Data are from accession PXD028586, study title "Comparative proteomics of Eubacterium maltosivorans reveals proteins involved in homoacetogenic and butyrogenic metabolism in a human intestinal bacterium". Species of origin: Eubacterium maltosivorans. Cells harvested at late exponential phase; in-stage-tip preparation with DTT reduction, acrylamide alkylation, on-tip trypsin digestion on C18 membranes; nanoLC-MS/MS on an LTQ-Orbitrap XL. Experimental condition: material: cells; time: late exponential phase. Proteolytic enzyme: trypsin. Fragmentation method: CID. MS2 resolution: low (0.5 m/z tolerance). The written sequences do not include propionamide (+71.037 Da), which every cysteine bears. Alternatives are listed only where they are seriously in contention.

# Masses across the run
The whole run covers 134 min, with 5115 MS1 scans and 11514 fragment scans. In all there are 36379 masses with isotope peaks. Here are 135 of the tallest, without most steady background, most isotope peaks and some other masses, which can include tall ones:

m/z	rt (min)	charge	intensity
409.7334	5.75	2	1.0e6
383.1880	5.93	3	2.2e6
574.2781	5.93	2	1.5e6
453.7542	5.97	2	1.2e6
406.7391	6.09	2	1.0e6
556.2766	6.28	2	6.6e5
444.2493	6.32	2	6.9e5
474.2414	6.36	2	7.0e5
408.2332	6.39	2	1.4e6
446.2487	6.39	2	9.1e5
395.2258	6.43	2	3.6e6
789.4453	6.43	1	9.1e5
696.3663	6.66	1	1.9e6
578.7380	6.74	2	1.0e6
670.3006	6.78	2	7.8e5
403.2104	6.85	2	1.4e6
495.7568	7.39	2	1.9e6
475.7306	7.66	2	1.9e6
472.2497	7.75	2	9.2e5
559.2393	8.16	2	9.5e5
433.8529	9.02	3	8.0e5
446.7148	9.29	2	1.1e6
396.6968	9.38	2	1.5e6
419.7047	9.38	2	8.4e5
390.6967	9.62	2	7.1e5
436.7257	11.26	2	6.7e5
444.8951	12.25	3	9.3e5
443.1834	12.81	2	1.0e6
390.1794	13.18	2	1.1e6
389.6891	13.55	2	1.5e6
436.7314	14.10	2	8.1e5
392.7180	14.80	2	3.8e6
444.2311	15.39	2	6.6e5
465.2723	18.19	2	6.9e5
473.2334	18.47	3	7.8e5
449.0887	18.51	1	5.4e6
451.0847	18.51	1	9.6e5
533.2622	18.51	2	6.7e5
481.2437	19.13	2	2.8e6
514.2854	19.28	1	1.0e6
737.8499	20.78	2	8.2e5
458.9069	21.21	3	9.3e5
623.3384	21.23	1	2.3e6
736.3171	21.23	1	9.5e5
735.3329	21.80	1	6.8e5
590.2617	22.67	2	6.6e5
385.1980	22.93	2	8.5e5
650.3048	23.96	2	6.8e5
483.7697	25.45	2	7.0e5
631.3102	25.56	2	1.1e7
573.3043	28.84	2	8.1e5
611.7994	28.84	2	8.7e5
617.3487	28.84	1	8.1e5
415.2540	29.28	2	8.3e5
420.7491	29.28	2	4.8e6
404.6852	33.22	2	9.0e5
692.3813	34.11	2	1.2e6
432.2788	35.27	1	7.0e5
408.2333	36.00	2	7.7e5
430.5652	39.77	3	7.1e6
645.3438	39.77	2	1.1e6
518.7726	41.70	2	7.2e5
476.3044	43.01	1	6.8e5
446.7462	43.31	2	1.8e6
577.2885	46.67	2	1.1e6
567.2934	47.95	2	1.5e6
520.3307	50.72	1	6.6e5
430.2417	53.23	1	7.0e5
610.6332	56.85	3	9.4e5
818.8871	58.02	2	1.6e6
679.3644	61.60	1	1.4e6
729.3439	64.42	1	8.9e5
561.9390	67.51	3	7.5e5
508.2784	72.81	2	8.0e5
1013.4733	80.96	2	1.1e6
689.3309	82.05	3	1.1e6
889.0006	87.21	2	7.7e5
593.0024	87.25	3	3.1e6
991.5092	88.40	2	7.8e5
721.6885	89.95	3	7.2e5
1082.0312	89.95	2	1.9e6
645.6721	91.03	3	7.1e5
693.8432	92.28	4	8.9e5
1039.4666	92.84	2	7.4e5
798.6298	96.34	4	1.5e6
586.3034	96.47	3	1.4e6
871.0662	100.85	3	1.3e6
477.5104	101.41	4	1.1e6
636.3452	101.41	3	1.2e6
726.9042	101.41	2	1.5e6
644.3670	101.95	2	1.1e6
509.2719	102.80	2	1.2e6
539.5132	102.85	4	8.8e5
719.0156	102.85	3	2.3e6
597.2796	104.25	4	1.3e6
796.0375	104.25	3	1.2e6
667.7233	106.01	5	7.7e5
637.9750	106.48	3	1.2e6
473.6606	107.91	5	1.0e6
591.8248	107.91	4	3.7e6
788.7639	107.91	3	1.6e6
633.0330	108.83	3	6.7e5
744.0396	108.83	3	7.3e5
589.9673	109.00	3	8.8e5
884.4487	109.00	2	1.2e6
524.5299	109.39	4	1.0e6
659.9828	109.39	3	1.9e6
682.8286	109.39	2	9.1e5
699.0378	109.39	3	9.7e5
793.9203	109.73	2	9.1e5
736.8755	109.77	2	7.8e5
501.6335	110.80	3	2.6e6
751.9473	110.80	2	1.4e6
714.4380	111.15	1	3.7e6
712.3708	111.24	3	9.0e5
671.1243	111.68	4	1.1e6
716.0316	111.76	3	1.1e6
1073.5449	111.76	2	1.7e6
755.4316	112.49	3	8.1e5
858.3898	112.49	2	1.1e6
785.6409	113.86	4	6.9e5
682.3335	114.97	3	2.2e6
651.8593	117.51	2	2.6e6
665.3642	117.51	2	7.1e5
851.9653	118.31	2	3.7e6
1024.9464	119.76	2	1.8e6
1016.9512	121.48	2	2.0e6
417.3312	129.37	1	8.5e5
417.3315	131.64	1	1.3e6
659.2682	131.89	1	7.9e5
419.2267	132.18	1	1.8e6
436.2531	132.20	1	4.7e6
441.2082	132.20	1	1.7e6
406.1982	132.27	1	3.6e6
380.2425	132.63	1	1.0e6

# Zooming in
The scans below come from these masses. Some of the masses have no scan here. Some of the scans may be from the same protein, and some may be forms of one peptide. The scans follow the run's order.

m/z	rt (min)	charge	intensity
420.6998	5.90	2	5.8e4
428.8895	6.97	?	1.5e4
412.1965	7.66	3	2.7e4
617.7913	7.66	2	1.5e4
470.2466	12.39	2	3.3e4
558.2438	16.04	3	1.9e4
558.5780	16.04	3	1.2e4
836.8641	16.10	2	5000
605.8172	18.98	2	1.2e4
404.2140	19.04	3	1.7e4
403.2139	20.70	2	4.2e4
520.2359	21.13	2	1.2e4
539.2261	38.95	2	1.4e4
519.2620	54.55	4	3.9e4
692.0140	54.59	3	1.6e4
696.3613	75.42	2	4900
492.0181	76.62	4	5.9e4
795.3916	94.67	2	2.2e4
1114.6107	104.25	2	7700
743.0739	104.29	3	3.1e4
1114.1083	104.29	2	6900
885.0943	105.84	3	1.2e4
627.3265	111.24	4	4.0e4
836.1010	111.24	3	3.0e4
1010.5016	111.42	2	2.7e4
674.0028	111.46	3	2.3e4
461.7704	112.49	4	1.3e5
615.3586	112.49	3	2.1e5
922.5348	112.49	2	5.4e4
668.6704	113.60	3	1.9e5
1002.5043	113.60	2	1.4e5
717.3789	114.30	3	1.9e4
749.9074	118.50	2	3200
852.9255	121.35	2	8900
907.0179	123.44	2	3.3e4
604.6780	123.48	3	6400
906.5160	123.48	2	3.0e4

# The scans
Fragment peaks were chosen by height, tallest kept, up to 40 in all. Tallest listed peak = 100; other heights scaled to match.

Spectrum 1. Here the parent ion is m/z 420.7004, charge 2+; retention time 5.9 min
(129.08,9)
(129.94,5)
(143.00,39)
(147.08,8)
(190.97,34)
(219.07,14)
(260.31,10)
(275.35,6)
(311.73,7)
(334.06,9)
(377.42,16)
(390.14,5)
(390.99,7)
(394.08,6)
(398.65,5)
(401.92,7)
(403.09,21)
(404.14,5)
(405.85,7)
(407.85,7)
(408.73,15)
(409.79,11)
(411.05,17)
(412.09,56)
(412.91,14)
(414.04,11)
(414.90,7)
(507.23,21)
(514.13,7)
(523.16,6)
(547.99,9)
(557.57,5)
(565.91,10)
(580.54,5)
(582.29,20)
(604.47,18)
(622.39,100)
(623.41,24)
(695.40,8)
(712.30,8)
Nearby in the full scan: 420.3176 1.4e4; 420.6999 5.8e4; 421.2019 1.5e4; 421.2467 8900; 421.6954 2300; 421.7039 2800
What each peak is: y1-H2O+ (129.08) | y1+ (147.08) | a2+ (190.97) | b2+ (219.07) | y5++ (311.73) | b3+ (334.06) | y6++ (377.42) | precursor-H2O++ (412.09) | y4+ (507.23) | y5+ (622.39) | y5+ 13C (623.41)
Peptide matches:
1. SMDTMKK: high

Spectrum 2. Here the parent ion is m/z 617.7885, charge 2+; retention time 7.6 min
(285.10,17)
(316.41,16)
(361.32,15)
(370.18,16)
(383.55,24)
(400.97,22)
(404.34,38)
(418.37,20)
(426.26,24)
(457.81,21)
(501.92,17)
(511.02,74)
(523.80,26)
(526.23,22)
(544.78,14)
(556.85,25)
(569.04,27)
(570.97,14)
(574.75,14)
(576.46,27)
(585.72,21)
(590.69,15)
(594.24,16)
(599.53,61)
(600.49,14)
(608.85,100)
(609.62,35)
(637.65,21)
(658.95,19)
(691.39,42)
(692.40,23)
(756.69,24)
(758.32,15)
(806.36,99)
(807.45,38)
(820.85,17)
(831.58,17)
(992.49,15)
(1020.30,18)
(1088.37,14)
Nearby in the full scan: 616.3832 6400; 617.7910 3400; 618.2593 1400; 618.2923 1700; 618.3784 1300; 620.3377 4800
What each peak is: b3+ (316.41) | y3+ (404.34) | y9++ (511.02) | b5-H2O+ (526.23) | y5+ (576.46) | precursor-H2O++ (608.85) | y6+ (691.39) | y6+ 13C (692.40) | y7+ (806.36) | y7+ 13C (807.45) | b8+ (831.58) | y9+ (1020.30) | b10+ (1088.37)
Peptide matches:
1. VDTLDDGDKEK: high

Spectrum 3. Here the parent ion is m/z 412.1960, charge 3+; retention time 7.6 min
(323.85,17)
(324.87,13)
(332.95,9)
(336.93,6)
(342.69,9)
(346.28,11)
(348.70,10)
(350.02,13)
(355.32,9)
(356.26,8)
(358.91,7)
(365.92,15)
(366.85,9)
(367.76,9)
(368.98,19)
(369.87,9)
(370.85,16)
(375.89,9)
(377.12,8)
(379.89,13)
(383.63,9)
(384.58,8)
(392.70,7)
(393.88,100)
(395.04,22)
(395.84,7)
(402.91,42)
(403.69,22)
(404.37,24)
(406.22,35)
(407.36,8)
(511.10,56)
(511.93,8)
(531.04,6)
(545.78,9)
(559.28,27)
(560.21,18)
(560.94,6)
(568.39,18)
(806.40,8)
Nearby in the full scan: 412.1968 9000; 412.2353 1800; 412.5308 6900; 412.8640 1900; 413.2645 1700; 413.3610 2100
Same neutral mass as scan 2, at another charge and at about the same time. Recurring here: scan 2's y3+, y7+ and y9++.
What each peak is: y6++ (346.28) | b7++ (358.91) | y3+ (404.37) | precursor-H2O+++ (406.22) | y9++ (511.10) | y10++ (568.39) | y7+ (806.40)
Peptide matches:
1. VDTLDDGDKEK: fairly high

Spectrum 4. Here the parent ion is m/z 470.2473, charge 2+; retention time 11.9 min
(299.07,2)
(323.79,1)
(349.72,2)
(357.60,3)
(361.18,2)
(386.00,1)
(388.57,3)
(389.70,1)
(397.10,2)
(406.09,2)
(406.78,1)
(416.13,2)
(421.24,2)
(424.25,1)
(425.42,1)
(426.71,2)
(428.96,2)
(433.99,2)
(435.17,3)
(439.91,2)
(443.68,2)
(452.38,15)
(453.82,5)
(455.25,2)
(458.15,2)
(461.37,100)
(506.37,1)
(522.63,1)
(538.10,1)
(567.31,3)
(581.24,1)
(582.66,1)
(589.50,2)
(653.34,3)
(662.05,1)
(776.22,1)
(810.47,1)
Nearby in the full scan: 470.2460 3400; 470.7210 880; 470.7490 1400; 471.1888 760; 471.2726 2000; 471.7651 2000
What each peak is: a5+ (458.15) | precursor-H2O++ (461.37) | y5+ (567.31)
Peptide matches:
1. EGGEIGHLK: low

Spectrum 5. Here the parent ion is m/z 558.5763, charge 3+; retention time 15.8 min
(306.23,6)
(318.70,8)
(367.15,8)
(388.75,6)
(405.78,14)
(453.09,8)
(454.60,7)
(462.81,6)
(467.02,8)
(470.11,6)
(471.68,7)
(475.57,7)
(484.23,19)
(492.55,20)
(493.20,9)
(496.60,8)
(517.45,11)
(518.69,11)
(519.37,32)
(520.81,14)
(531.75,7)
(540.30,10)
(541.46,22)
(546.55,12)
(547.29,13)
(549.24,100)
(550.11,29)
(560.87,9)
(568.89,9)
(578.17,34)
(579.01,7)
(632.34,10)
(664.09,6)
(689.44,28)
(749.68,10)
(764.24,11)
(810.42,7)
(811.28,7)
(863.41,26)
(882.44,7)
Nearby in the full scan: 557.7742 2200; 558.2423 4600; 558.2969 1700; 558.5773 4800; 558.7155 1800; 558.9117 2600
What each peak is: b3-H2O+ (306.23) | b4+ (453.09) | b8-H2O++ (484.23) | b8++ (493.20) | y9++ (496.60) | y5+ (519.37) | b10++ (578.17) | y6+ (632.34) | y7+ (689.44) | b14++ (764.24) | b7+ (811.28) | y8+ (863.41)
Peptide matches:
1. AHDEN(+0.98)NECGIGDTVK: low
2. AHDENN(+0.98)ECGIGDTVK: very low
3. AHDENNECGIGDTVK isolated at M+1: very low
The 1 Da shift has two readings: isotope or deamidation.

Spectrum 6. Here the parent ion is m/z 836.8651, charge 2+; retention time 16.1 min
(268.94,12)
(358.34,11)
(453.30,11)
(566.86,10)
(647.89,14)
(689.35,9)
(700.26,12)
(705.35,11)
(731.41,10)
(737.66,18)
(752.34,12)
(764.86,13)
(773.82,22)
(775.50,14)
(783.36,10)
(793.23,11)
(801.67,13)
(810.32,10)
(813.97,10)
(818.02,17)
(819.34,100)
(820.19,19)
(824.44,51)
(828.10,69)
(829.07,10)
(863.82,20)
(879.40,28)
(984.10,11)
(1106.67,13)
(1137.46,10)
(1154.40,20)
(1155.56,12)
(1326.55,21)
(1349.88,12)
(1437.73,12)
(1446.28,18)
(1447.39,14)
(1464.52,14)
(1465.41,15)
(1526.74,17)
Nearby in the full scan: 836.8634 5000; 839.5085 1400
What each peak is: b4+ (453.30) | y7+ (689.35) | y14++ (801.67) | b7+ (810.32) | precursor-H2O++ (828.10) | y10+ (1106.67) | b10-NH3+ (1137.46) | b10+ (1154.40) | b10+ 13C (1155.56) | b12+ (1326.55) | y12+ (1349.88) | y13+ (1464.52) | y13+ 13C (1465.41) | b14+ (1526.74)
Peptide matches:
1. AHDENNECGIGDTVK: high

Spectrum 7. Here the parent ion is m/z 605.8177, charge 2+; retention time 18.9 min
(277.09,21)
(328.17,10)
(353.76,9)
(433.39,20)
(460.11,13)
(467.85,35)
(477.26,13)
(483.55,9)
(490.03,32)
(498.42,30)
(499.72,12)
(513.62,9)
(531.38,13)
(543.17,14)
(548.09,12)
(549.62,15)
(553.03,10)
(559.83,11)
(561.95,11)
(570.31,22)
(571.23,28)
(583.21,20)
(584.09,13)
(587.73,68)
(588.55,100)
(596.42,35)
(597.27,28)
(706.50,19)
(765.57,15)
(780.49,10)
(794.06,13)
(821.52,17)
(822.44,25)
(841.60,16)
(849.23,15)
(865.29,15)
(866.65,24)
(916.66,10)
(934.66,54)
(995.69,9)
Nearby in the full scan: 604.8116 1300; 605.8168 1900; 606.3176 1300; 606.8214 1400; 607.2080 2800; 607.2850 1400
What each peak is: b2+ (277.09) | y7++ (353.76) | y9++ (467.85) | a4+ (477.26) | y5+ (490.03) | y10++ (549.62) | precursor-H2O++ (596.42) | y7+ (706.50) | y8+ (821.52) | y9+ (934.66)
Peptide matches:
1. LYLDTDKGASK: high

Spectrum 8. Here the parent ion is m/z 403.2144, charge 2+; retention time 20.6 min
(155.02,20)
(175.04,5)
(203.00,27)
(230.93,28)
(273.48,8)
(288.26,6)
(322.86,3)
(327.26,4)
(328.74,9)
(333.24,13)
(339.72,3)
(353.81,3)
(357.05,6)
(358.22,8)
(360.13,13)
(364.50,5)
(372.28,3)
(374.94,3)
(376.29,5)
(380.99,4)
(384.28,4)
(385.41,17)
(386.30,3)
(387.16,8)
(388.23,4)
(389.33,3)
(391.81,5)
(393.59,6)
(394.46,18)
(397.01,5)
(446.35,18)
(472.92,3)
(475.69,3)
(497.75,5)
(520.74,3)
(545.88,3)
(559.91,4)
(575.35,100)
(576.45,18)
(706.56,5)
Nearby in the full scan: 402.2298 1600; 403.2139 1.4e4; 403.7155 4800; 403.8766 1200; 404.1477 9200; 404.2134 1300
What each peak is: y1+ (175.04) | a2+ (203.00) | b2+ (230.93) | y3+ (333.24) | b3+ (360.13) | precursor-H2O++ (394.46) | y4+ (446.35) | y5+ (575.35) | y5+ 13C (576.45)
Peptide matches:
1. VMEISAR: high

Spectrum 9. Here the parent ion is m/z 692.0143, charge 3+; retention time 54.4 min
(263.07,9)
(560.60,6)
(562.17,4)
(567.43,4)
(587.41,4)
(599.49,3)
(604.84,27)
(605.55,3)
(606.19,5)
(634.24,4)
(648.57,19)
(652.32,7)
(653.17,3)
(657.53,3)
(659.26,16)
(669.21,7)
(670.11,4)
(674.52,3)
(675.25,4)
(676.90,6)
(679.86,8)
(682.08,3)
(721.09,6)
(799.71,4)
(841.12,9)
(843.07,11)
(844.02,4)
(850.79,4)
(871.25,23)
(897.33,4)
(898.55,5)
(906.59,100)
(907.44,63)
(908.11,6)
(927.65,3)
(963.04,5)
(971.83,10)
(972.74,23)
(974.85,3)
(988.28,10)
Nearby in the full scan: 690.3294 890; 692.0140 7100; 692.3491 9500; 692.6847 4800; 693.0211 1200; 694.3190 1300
What each peak is: b2+ (263.07) | y17+++ (604.84) | b6+ (634.24) | b18+++ (648.57) | y12++ (652.32) | y18+++ (659.26) | y13++ (721.09) | y16++ (871.25) | y17++ (906.59) | y8+ (927.65) | b18++ (971.83) | y18++ (988.28)
Peptide matches:
1. VYAGNEHPHAAQKPEALEI: high

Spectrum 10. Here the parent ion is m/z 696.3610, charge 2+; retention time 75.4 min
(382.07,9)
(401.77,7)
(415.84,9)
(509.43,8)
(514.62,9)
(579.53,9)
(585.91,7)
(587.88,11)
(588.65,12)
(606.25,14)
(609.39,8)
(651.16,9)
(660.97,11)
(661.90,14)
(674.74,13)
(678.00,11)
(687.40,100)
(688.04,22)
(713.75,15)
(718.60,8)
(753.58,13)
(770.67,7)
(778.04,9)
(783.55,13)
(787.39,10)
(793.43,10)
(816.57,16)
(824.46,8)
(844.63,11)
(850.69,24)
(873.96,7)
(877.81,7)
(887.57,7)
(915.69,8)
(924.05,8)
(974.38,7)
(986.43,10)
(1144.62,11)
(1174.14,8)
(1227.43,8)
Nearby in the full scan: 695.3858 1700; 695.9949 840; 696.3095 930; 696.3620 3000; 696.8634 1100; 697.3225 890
What each peak is: a6+ (606.25) | b8-NH3+ (787.39) | y9+ (887.57) | y10+ (974.38) | y12-H2O+ (1144.62) | b13-H2O+ (1227.43)
Peptide matches:
1. QTGMSEAVLTGIGK: fairly high

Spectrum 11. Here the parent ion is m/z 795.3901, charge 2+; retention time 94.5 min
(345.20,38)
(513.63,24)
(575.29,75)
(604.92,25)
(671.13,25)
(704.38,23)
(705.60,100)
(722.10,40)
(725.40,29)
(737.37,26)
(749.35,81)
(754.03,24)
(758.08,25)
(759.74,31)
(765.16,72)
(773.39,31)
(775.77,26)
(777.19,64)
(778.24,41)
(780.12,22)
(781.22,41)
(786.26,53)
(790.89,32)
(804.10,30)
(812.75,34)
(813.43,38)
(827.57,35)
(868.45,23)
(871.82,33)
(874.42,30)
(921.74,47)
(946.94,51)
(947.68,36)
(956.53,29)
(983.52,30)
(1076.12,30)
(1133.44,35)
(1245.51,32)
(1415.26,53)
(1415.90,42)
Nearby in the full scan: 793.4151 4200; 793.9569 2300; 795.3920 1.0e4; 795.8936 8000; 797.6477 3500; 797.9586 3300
What each peak is: y3+ (345.20) | y5+ (575.29) | y6+ (704.38) | precursor-H2O++ (786.26) | b8-H2O+ (868.45) | y9+ (947.68) | y10+ (1133.44) | b11+ (1245.51)
Peptide matches:
1. EVIDWGVSETEGIR: fairly high

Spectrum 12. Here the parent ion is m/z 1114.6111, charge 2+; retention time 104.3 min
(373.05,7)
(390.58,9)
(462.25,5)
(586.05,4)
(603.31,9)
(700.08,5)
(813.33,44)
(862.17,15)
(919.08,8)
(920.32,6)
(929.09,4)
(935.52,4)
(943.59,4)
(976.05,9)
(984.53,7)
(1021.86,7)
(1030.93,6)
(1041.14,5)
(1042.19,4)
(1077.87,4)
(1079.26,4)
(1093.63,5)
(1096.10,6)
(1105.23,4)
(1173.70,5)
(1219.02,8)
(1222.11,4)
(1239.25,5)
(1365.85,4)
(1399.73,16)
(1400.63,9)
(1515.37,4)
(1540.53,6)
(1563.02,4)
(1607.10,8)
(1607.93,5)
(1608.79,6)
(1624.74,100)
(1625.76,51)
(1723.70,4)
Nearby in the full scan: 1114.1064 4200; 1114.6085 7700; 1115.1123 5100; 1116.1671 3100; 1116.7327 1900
What each peak is: b3-H2O+ (373.05) | b5+ (603.31) | y14++ (813.33) | y15++ (862.17) | y16++ (919.08) | y17++ or b17-NH3++ (976.05) | b17++ (984.53) | b18++ (1041.14) | precursor-H2O++ (1105.23) | y10+ (1173.70) | a12+ (1365.85) | y12+ (1399.73) | y12+ 13C (1400.63) | a14+ (1608.79) | y14+ (1624.74) | y14+ 13C (1625.76)
Peptide matches:
1. NYILVPQPENKPENLAFIK isolated at M+1: high

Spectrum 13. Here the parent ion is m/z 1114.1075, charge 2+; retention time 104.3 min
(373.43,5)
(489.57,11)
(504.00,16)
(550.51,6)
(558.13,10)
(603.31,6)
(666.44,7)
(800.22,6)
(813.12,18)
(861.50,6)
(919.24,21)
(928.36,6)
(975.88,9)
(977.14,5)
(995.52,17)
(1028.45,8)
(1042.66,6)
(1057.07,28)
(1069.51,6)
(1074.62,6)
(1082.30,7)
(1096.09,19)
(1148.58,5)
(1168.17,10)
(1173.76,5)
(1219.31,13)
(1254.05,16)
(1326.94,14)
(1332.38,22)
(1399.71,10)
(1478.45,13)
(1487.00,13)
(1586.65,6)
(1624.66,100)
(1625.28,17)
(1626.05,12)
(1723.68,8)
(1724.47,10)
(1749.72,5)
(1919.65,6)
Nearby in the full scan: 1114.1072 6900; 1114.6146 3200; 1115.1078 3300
What each peak is: b4+ (504.00) | b5+ (603.31) | a7+ (800.22) | y14++ (813.12) | y16++ (919.24) | y18++ (1057.07) | b10+ (1168.17) | y12+ (1399.71) | y14+ (1624.66) | y15+ (1723.68) | b15+ (1749.72)
Peptide matches:
1. NYILVPQPENKPENLAFIK: high

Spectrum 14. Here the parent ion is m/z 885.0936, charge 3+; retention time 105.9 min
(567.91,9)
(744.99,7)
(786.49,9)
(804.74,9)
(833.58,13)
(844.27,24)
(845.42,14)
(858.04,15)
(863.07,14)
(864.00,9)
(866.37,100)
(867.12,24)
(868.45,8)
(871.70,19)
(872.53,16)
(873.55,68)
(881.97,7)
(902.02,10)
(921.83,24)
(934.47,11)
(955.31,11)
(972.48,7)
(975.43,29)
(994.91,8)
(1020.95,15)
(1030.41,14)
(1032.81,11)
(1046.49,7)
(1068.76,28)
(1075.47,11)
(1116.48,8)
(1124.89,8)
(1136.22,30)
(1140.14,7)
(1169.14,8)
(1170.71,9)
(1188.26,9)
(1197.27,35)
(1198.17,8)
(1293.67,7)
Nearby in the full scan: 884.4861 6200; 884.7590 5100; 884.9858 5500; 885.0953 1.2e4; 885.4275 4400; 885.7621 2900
What each peak is: y16++ (902.02) | y17++ (975.43) | b9-NH3+ (1046.49) | y19++ (1068.76) | b20-H2O++ (1116.48) | y21++ (1197.27)
Peptide matches:
1. QMEEADFIVLN(+0.98)KVDTLDDGDKEK: medium
2. QMEEADFIVLNKVDTLDDGDKEK isolated at M+1: very low
The 1 Da shift has two readings: isotope or deamidation.

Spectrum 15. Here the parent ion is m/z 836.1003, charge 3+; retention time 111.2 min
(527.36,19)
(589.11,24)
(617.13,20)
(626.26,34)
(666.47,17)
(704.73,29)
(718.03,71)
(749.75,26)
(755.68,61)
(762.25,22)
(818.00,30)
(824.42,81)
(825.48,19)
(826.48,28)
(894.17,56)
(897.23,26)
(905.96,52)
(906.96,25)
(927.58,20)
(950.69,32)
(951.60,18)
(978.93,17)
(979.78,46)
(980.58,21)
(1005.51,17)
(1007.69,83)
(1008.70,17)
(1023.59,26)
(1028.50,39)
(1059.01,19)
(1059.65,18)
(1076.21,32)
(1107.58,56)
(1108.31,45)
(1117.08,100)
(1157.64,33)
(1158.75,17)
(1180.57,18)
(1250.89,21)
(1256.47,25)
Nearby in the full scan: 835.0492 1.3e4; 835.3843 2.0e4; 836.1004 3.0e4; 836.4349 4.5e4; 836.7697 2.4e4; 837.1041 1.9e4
What each peak is: y4+ (527.36) | b11-H2O++ (617.13) | y5+ (626.26) | y19+++ (718.03) | y20+++ or y6+ (755.68) | y7+ (826.48) | y16++ (894.17) | y8+ (927.58) | y17++ (950.69) | b9-H2O+ (1005.51) | y18++ (1007.69) | b9+ (1023.59) | y9+ (1028.50) | b19++ (1059.01) | y19++ (1076.21) | y10+ (1157.64) | y10+ 13C (1158.75) | b11+ (1250.89) | y11+ (1256.47)
Peptide matches:
1. EIIHNLGFVNIVETTAEVHDQK: high

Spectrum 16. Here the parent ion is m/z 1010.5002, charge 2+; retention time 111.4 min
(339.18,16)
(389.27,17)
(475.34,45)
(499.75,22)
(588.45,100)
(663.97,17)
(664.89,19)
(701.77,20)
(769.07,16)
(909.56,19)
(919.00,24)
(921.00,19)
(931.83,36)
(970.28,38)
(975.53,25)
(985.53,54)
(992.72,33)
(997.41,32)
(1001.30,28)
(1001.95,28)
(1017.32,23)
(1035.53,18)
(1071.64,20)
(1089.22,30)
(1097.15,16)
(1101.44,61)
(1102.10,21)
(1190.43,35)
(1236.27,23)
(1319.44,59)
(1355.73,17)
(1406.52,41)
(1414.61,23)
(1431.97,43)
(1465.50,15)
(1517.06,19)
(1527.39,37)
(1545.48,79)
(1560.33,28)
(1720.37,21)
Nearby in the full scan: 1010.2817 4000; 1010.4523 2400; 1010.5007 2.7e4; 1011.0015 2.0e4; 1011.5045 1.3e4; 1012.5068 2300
What each peak is: b3+ (389.27) | y4+ (475.34) | y5+ (588.45) | b8+ (919.00) | precursor-H2O++ (1001.30) | b10+ (1089.22) | y10+ (1101.44) | b11+ (1190.43) | b12+ (1319.44) | b13-H2O+ or y13-NH3+ (1414.61) | b14+ (1545.48)
Peptide matches:
1. M(+15.99)IQAEDSQGLTEILSNVR: high

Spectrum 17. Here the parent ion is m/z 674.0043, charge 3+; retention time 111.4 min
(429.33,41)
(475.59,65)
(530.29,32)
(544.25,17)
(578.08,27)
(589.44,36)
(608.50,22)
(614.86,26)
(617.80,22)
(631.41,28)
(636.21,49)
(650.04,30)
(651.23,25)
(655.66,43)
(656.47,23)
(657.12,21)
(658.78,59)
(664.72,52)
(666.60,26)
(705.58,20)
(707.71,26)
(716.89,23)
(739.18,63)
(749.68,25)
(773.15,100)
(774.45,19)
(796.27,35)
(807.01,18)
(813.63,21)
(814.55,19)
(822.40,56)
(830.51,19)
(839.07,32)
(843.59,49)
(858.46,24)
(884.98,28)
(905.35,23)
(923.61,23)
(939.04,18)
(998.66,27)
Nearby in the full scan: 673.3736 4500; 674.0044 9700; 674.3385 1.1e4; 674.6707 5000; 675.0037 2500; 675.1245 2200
What each peak is: b5+ (589.44) | y12++ (658.78) | y7+ (830.51) | b17++ (923.61)
Peptide matches:
1. M(+15.99)IQAEDSQGLTEILSNVR: fairly high

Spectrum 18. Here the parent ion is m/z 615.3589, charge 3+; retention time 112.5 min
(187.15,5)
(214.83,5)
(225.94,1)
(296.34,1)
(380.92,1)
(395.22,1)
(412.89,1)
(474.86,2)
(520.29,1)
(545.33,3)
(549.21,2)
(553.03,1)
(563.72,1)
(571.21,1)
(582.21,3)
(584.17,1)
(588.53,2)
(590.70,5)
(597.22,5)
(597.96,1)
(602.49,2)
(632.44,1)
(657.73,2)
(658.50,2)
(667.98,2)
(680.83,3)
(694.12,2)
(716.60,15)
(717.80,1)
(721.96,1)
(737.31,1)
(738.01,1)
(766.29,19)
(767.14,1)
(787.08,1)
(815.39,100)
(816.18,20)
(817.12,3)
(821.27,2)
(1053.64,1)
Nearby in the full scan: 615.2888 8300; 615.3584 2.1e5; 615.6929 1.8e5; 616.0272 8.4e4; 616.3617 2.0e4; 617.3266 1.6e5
What each peak is: b2+ (214.83) | y11++ (680.83) | b7-H2O+ (694.12) | y12++ (716.60) | y13++ (766.29) | y14++ (815.39)
Peptide matches:
1. TIVVAVETFVKHPLYK: fairly high

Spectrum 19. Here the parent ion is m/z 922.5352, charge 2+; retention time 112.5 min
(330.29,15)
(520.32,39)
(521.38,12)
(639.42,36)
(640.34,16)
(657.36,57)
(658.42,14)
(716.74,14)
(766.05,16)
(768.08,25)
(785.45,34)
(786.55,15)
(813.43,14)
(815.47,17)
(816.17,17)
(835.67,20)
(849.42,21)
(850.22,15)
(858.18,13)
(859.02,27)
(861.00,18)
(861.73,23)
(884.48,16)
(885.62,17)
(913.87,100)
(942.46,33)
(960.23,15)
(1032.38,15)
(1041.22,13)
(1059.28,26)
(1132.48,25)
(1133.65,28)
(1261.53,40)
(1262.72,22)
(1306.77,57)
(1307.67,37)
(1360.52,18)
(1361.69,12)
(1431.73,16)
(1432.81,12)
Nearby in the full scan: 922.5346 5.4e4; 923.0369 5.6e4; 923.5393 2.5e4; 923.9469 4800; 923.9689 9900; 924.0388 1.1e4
What each peak is: y4+ (520.32) | y4+ 13C (521.38) | y5-H2O+ (639.42) | y5-H2O+ 13C (640.34) | y5+ (657.36) | y5+ 13C (658.42) | y13++ (766.05) | b14++ (768.08) | y6+ (785.45) | y6+ 13C (786.55) | b8+ (813.43) | y14++ (815.47) | b15++ (849.42) | y7+ (884.48) | precursor-H2O++ (913.87) | b9-H2O+ (942.46) | b9+ (960.23) | b10+ (1059.28) | y9+ (1132.48) | y10+ (1261.53) | y10+ 13C (1262.72) | b12-H2O+ (1306.77) | b12-H2O+ 13C (1307.67) | y11+ (1360.52) | y11+ 13C (1361.69) | y12+ (1431.73) | y12+ 13C (1432.81)
Peptide matches:
1. TIVVAVETFVKHPLYK: high

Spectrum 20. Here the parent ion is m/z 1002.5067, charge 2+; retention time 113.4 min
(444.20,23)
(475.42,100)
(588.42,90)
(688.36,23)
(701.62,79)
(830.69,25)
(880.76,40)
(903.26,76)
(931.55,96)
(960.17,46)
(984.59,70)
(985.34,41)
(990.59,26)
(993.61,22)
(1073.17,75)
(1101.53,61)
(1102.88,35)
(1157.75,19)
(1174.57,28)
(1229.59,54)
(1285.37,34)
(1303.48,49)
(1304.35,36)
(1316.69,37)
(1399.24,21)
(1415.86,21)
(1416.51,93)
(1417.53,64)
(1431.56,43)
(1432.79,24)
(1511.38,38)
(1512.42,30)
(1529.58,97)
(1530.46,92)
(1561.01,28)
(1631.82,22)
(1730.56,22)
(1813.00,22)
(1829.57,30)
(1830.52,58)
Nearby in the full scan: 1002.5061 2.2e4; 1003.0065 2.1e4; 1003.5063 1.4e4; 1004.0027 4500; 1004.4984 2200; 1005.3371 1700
Against scan 16, this peptide measures about 15.99 Da lighter. Recurring here: that scan's y4+, y5+ and y10+. Shifted by that mass: scan 16's b8+ to 903.26, b10+ to 1073.17, b11+ to 1174.57, b12+ to 1303.48, b14+ to 1529.58.
What each peak is: b4+ (444.20) | y4+ (475.42) | y5+ (588.42) | b6+ (688.36) | y6+ (701.62) | y7+ (830.69) | y16++ (880.76) | b8+ (903.26) | y8+ (931.55) | b9+ (960.17) | precursor-H2O++ (993.61) | b10+ (1073.17) | y10+ (1101.53) | b11+ (1174.57) | y11+ (1229.59) | b12+ (1303.48) | b12+ 13C (1304.35) | y12+ (1316.69) | b13+ (1416.51) | b13+ 13C (1417.53) | y13+ (1431.56) | b14+ (1529.58) | b14+ 13C (1530.46) | y15+ (1631.82) | b16+ (1730.56) | b17+ (1829.57)
Peptide matches:
1. MIQAEDSQGLTEILSNVR: high

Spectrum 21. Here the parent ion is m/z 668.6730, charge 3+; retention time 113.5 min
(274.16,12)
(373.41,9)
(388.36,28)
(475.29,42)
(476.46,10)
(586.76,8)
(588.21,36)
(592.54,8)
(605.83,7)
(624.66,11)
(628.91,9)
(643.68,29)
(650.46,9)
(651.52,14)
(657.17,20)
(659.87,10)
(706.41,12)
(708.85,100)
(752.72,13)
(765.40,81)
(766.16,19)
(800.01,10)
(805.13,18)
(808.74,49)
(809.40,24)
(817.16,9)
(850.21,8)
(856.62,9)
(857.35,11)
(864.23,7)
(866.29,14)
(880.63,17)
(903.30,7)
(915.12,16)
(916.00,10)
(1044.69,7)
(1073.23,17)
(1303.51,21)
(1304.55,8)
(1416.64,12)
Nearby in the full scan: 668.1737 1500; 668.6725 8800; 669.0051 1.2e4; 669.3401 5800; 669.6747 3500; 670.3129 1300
Same neutral mass as scan 20, at another charge and at about the same time. Recurring here: that scan's b8+, b10+, b12+, b13+, y4+, y5+ and y16++.
What each peak is: y2+ (274.16) | b3+ (373.41) | y3+ or b7++ (388.36) | y4+ (475.29) | y4+ 13C (476.46) | y5+ (588.21) | b13++ (708.85) | b14++ (765.40) | b15-H2O++ (800.01) | b15++ (808.74) | b16++ (866.29) | y16++ (880.63) | b8+ (903.30) | y9+ (1044.69) | b10+ (1073.23) | b12+ (1303.51) | b12+ 13C (1304.55) | b13+ (1416.64)
Peptide matches:
1. MIQAEDSQGLTEILSNVR: high

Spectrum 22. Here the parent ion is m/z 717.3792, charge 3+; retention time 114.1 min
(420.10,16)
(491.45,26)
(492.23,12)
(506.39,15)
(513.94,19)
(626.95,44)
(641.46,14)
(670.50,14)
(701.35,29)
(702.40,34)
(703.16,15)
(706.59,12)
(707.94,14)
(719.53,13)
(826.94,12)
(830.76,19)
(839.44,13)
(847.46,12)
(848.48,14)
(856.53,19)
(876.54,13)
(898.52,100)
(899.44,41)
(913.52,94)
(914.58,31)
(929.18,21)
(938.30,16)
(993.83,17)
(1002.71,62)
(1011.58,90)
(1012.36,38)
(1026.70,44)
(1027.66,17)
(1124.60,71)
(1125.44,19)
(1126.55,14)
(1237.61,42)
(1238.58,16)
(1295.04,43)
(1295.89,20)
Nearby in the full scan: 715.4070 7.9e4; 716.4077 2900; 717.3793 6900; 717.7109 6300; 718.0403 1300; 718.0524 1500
What each peak is: y5+ (491.45) | b9++ (506.39) | y10++ (513.94) | y12++ (626.95) | b6+ (670.50) | y7-H2O+ (701.35) | y7+ (719.53) | b15++ (830.76) | y8-NH3+ (839.44) | y8+ (856.53) | b8+ (898.52) | b8+ 13C (899.44) | y9+ (913.52) | y9+ 13C (914.58) | b18-H2O++ (929.18) | b18++ (938.30) | b19++ (1002.71) | b9+ (1011.58) | y10+ (1026.70) | y10+ 13C (1027.66) | b10+ (1124.60) | b10+ 13C (1125.44) | b11+ (1237.61) | b11+ 13C (1238.58) | b12+ (1295.04) | b12+ 13C (1295.89)
Peptide matches:
1. GVLREDLDLILGHPMAGSEK: high

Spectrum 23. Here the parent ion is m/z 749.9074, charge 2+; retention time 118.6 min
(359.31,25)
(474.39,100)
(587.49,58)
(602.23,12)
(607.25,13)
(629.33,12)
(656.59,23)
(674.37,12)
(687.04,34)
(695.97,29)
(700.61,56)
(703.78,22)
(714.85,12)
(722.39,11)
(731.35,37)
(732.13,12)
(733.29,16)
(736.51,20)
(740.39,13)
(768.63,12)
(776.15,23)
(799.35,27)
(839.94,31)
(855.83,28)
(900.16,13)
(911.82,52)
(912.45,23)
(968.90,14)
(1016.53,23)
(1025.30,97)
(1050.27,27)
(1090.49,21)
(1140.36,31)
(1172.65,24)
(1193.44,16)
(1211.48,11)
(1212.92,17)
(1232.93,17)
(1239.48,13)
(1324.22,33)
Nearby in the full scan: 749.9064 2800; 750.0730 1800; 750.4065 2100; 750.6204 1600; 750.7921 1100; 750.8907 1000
What each peak is: y3+ (359.31) | y4+ (474.39) | y5+ (587.49) | y11++ (629.33) | y6+ (700.61) | b8+ (799.35) | b9+ (912.45) | b10+ (1025.30) | b11+ (1140.36) | b12-H2O+ (1193.44) | b12+ (1211.48)
Peptide matches:
1. GAILDEEALIDALR: high

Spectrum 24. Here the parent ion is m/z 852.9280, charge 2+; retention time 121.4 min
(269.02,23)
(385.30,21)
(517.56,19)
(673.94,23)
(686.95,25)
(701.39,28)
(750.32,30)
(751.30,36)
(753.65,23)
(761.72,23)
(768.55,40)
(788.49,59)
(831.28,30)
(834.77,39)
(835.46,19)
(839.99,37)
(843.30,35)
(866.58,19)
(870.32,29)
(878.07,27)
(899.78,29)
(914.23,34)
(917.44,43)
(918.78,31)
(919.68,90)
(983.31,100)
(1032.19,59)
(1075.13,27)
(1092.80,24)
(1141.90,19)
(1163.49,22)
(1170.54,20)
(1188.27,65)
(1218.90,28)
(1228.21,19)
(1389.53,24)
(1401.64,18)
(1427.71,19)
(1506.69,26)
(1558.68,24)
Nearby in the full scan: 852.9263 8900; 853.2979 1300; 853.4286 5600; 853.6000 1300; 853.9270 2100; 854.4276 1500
What each peak is: y5+ (517.56) | y7+ (701.39) | y8+ (788.49) | b9+ (917.44) | y9+ (919.68) | b12-H2O+ (1170.54) | y12+ (1218.90) | y14+ (1389.53) | b15-H2O+ (1427.71) | b16+ (1558.68)
Peptide matches:
1. DTVNGDALMSALGEALK: high

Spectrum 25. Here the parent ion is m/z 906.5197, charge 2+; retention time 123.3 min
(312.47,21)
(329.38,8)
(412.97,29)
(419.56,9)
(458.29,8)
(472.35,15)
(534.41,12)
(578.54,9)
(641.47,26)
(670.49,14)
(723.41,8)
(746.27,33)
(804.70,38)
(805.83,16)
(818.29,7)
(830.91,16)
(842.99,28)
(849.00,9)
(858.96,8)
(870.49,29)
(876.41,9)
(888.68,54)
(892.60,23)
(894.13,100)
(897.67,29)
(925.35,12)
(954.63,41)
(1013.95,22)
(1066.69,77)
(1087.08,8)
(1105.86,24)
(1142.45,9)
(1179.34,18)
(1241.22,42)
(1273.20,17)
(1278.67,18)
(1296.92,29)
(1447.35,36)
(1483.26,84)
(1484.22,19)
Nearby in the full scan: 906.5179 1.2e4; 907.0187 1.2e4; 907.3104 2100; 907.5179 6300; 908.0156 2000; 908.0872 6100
What each peak is: y3+ (329.38) | y4+ (458.29) | y6+ (670.49) | b7+ (746.27) | precursor-H2O++ (897.67) | y10+ (1066.69) | b11+ (1142.45) | y12+ (1278.67)
Peptide matches:
1. AGELYVLPLSVLVEPGR: fairly high

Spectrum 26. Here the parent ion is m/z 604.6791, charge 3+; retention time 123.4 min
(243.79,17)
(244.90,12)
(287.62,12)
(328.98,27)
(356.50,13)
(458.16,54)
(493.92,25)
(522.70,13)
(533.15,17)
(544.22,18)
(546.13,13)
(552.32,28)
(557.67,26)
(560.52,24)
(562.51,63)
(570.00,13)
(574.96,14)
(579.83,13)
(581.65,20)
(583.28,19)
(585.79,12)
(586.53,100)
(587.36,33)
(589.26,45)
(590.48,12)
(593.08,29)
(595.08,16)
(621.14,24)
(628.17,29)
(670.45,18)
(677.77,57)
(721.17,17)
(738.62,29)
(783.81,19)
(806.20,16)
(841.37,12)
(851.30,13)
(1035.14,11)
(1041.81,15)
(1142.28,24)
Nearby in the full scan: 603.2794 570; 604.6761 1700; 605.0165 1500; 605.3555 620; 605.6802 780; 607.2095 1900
Same neutral mass as scan 25, in a different charge state and at about the same time. The peaks in common include that scan's y3+, y4+ and y6+.
What each peak is: y3+ (328.98) | y4+ (458.16) | b10++ (522.70) | b12++ (628.17) | y6+ (670.45) | b13++ (677.77) | y13++ (721.17)
Peptide matches:
1. AGELYVLPLSVLVEPGR: fairly high

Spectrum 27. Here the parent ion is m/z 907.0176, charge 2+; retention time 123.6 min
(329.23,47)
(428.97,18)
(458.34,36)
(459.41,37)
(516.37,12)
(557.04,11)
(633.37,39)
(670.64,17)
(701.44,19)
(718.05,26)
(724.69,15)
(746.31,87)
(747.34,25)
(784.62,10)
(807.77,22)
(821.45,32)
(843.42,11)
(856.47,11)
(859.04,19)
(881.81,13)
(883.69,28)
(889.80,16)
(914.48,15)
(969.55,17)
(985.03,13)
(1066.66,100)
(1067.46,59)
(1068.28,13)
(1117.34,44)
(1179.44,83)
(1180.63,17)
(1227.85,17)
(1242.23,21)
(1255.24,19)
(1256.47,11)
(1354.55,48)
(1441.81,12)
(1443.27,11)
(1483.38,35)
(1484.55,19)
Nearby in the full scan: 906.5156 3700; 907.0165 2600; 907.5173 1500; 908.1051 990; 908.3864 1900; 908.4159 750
What each peak is: y3+ (329.23) | y8++ (428.97) | y4+ (458.34) | b5-H2O+ (516.37) | y5+ (557.04) | b6+ (633.37) | y6+ (670.64) | b7+ (746.31) | b7+ 13C (747.34) | b8+ (843.42) | y8+ (856.47) | y9+ (969.55) | y10+ (1066.66) | y10+ 13C (1067.46) | y11+ (1179.44) | y11+ 13C (1180.63) | b13+ (1354.55) | y13+ (1441.81)
Peptide matches:
1. AGELYVLPLSVLVEPGR isolated at M+1: high

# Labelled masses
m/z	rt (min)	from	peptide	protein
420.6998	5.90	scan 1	SMDTMKK	Prephenate dehydrogenase (A0A4P9CC05)
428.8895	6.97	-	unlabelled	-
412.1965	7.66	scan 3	VDTLDDGDKEK	Cobalamin synthesis protein P47K (A0A4P9CC71)
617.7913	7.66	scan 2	VDTLDDGDKEK	Cobalamin synthesis protein P47K (A0A4P9CC71)
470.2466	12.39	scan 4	EGGEIGHLK (only a guess)	Cobalamin synthesis protein P47K (A0A4P9CC71), if the peptide is right
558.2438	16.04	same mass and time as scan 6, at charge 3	AHDENNECGIGDTVK	rpsQ
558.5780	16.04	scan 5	AHDEN(+0.98)NECGIGDTVK (uncertain)	rpsQ
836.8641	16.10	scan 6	AHDENNECGIGDTVK	rpsQ
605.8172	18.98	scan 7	LYLDTDKGASK	Cobalamin synthesis protein P47K (A0A4P9CC71)
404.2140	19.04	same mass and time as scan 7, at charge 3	LYLDTDKGASK	Cobalamin synthesis protein P47K (A0A4P9CC71)
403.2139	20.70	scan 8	VMEISAR	Cobalamin synthesis protein P47K (A0A4P9CC71)
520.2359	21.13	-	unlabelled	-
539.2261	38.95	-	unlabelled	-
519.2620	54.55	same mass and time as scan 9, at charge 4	VYAGNEHPHAAQKPEALEI	rplM
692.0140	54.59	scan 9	VYAGNEHPHAAQKPEALEI	rplM
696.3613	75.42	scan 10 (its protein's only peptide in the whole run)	QTGMSEAVLTGIGK	accD (rests on one peptide)
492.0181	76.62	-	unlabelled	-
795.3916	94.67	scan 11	EVIDWGVSETEGIR	Prephenate dehydrogenase (A0A4P9CC05)
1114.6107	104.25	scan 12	NYILVPQPENKPENLAFIK isolated at M+1	Prephenate dehydrogenase (A0A4P9CC05)
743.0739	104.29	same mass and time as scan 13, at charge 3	NYILVPQPENKPENLAFIK	Prephenate dehydrogenase (A0A4P9CC05)
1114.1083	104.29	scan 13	NYILVPQPENKPENLAFIK	Prephenate dehydrogenase (A0A4P9CC05)
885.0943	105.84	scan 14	QMEEADFIVLN(+0.98)KVDTLDDGDKEK (uncertain)	Cobalamin synthesis protein P47K (A0A4P9CC71), if the peptide is right
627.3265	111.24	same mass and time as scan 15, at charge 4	EIIHNLGFVNIVETTAEVHDQK	Prephenate dehydrogenase (A0A4P9CC05)
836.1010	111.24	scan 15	EIIHNLGFVNIVETTAEVHDQK	Prephenate dehydrogenase (A0A4P9CC05)
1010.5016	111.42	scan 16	M(+15.99)IQAEDSQGLTEILSNVR	Prephenate dehydrogenase (A0A4P9CC05)
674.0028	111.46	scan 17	M(+15.99)IQAEDSQGLTEILSNVR	Prephenate dehydrogenase (A0A4P9CC05)
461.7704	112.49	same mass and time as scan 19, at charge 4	TIVVAVETFVKHPLYK	rpsQ
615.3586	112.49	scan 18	TIVVAVETFVKHPLYK	rpsQ
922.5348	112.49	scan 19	TIVVAVETFVKHPLYK	rpsQ
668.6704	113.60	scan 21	MIQAEDSQGLTEILSNVR	Prephenate dehydrogenase (A0A4P9CC05)
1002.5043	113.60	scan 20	MIQAEDSQGLTEILSNVR	Prephenate dehydrogenase (A0A4P9CC05)
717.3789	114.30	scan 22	GVLREDLDLILGHPMAGSEK	Prephenate dehydrogenase (A0A4P9CC05)
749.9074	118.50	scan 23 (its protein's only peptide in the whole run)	GAILDEEALIDALR	Dihydrofolate reductase (A0A4P9CAI2) (rests on one peptide)
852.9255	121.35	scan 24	DTVNGDALMSALGEALK	Cobalamin synthesis protein P47K (A0A4P9CC71)
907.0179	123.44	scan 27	AGELYVLPLSVLVEPGR isolated at M+1	Cobalamin synthesis protein P47K (A0A4P9CC71)
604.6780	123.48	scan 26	AGELYVLPLSVLVEPGR	Cobalamin synthesis protein P47K (A0A4P9CC71)
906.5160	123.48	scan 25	AGELYVLPLSVLVEPGR	Cobalamin synthesis protein P47K (A0A4P9CC71)

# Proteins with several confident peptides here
- Scans 1, 11, 12, 13, 15, 16, 17, 20, 21 and 22: 6 peptides of Prephenate dehydrogenase (CPZ25_013970, A0A4P9CC05). These scans cover residues 50-63, 114-133, 148-188 and 255-279 of its 300 residues.
- Scans 2, 3, 7, 8, 24, 25, 26 and 27: 5 peptides of Cobalamin synthesis protein P47K (CPZ25_018440, A0A4P9CC71). These scans cover residues 109-125, 160-170, 184-190, 242-258 and 273-283 of its 359 residues. Scans 4 and 14 may belong here too.
- Scans 5, 6, 18 and 19: 2 peptides of Small ribosomal subunit protein uS17 (rpsQ, A0A4P9C8B3). These scans cover residues 22-37 and 48-62 of its 85 residues.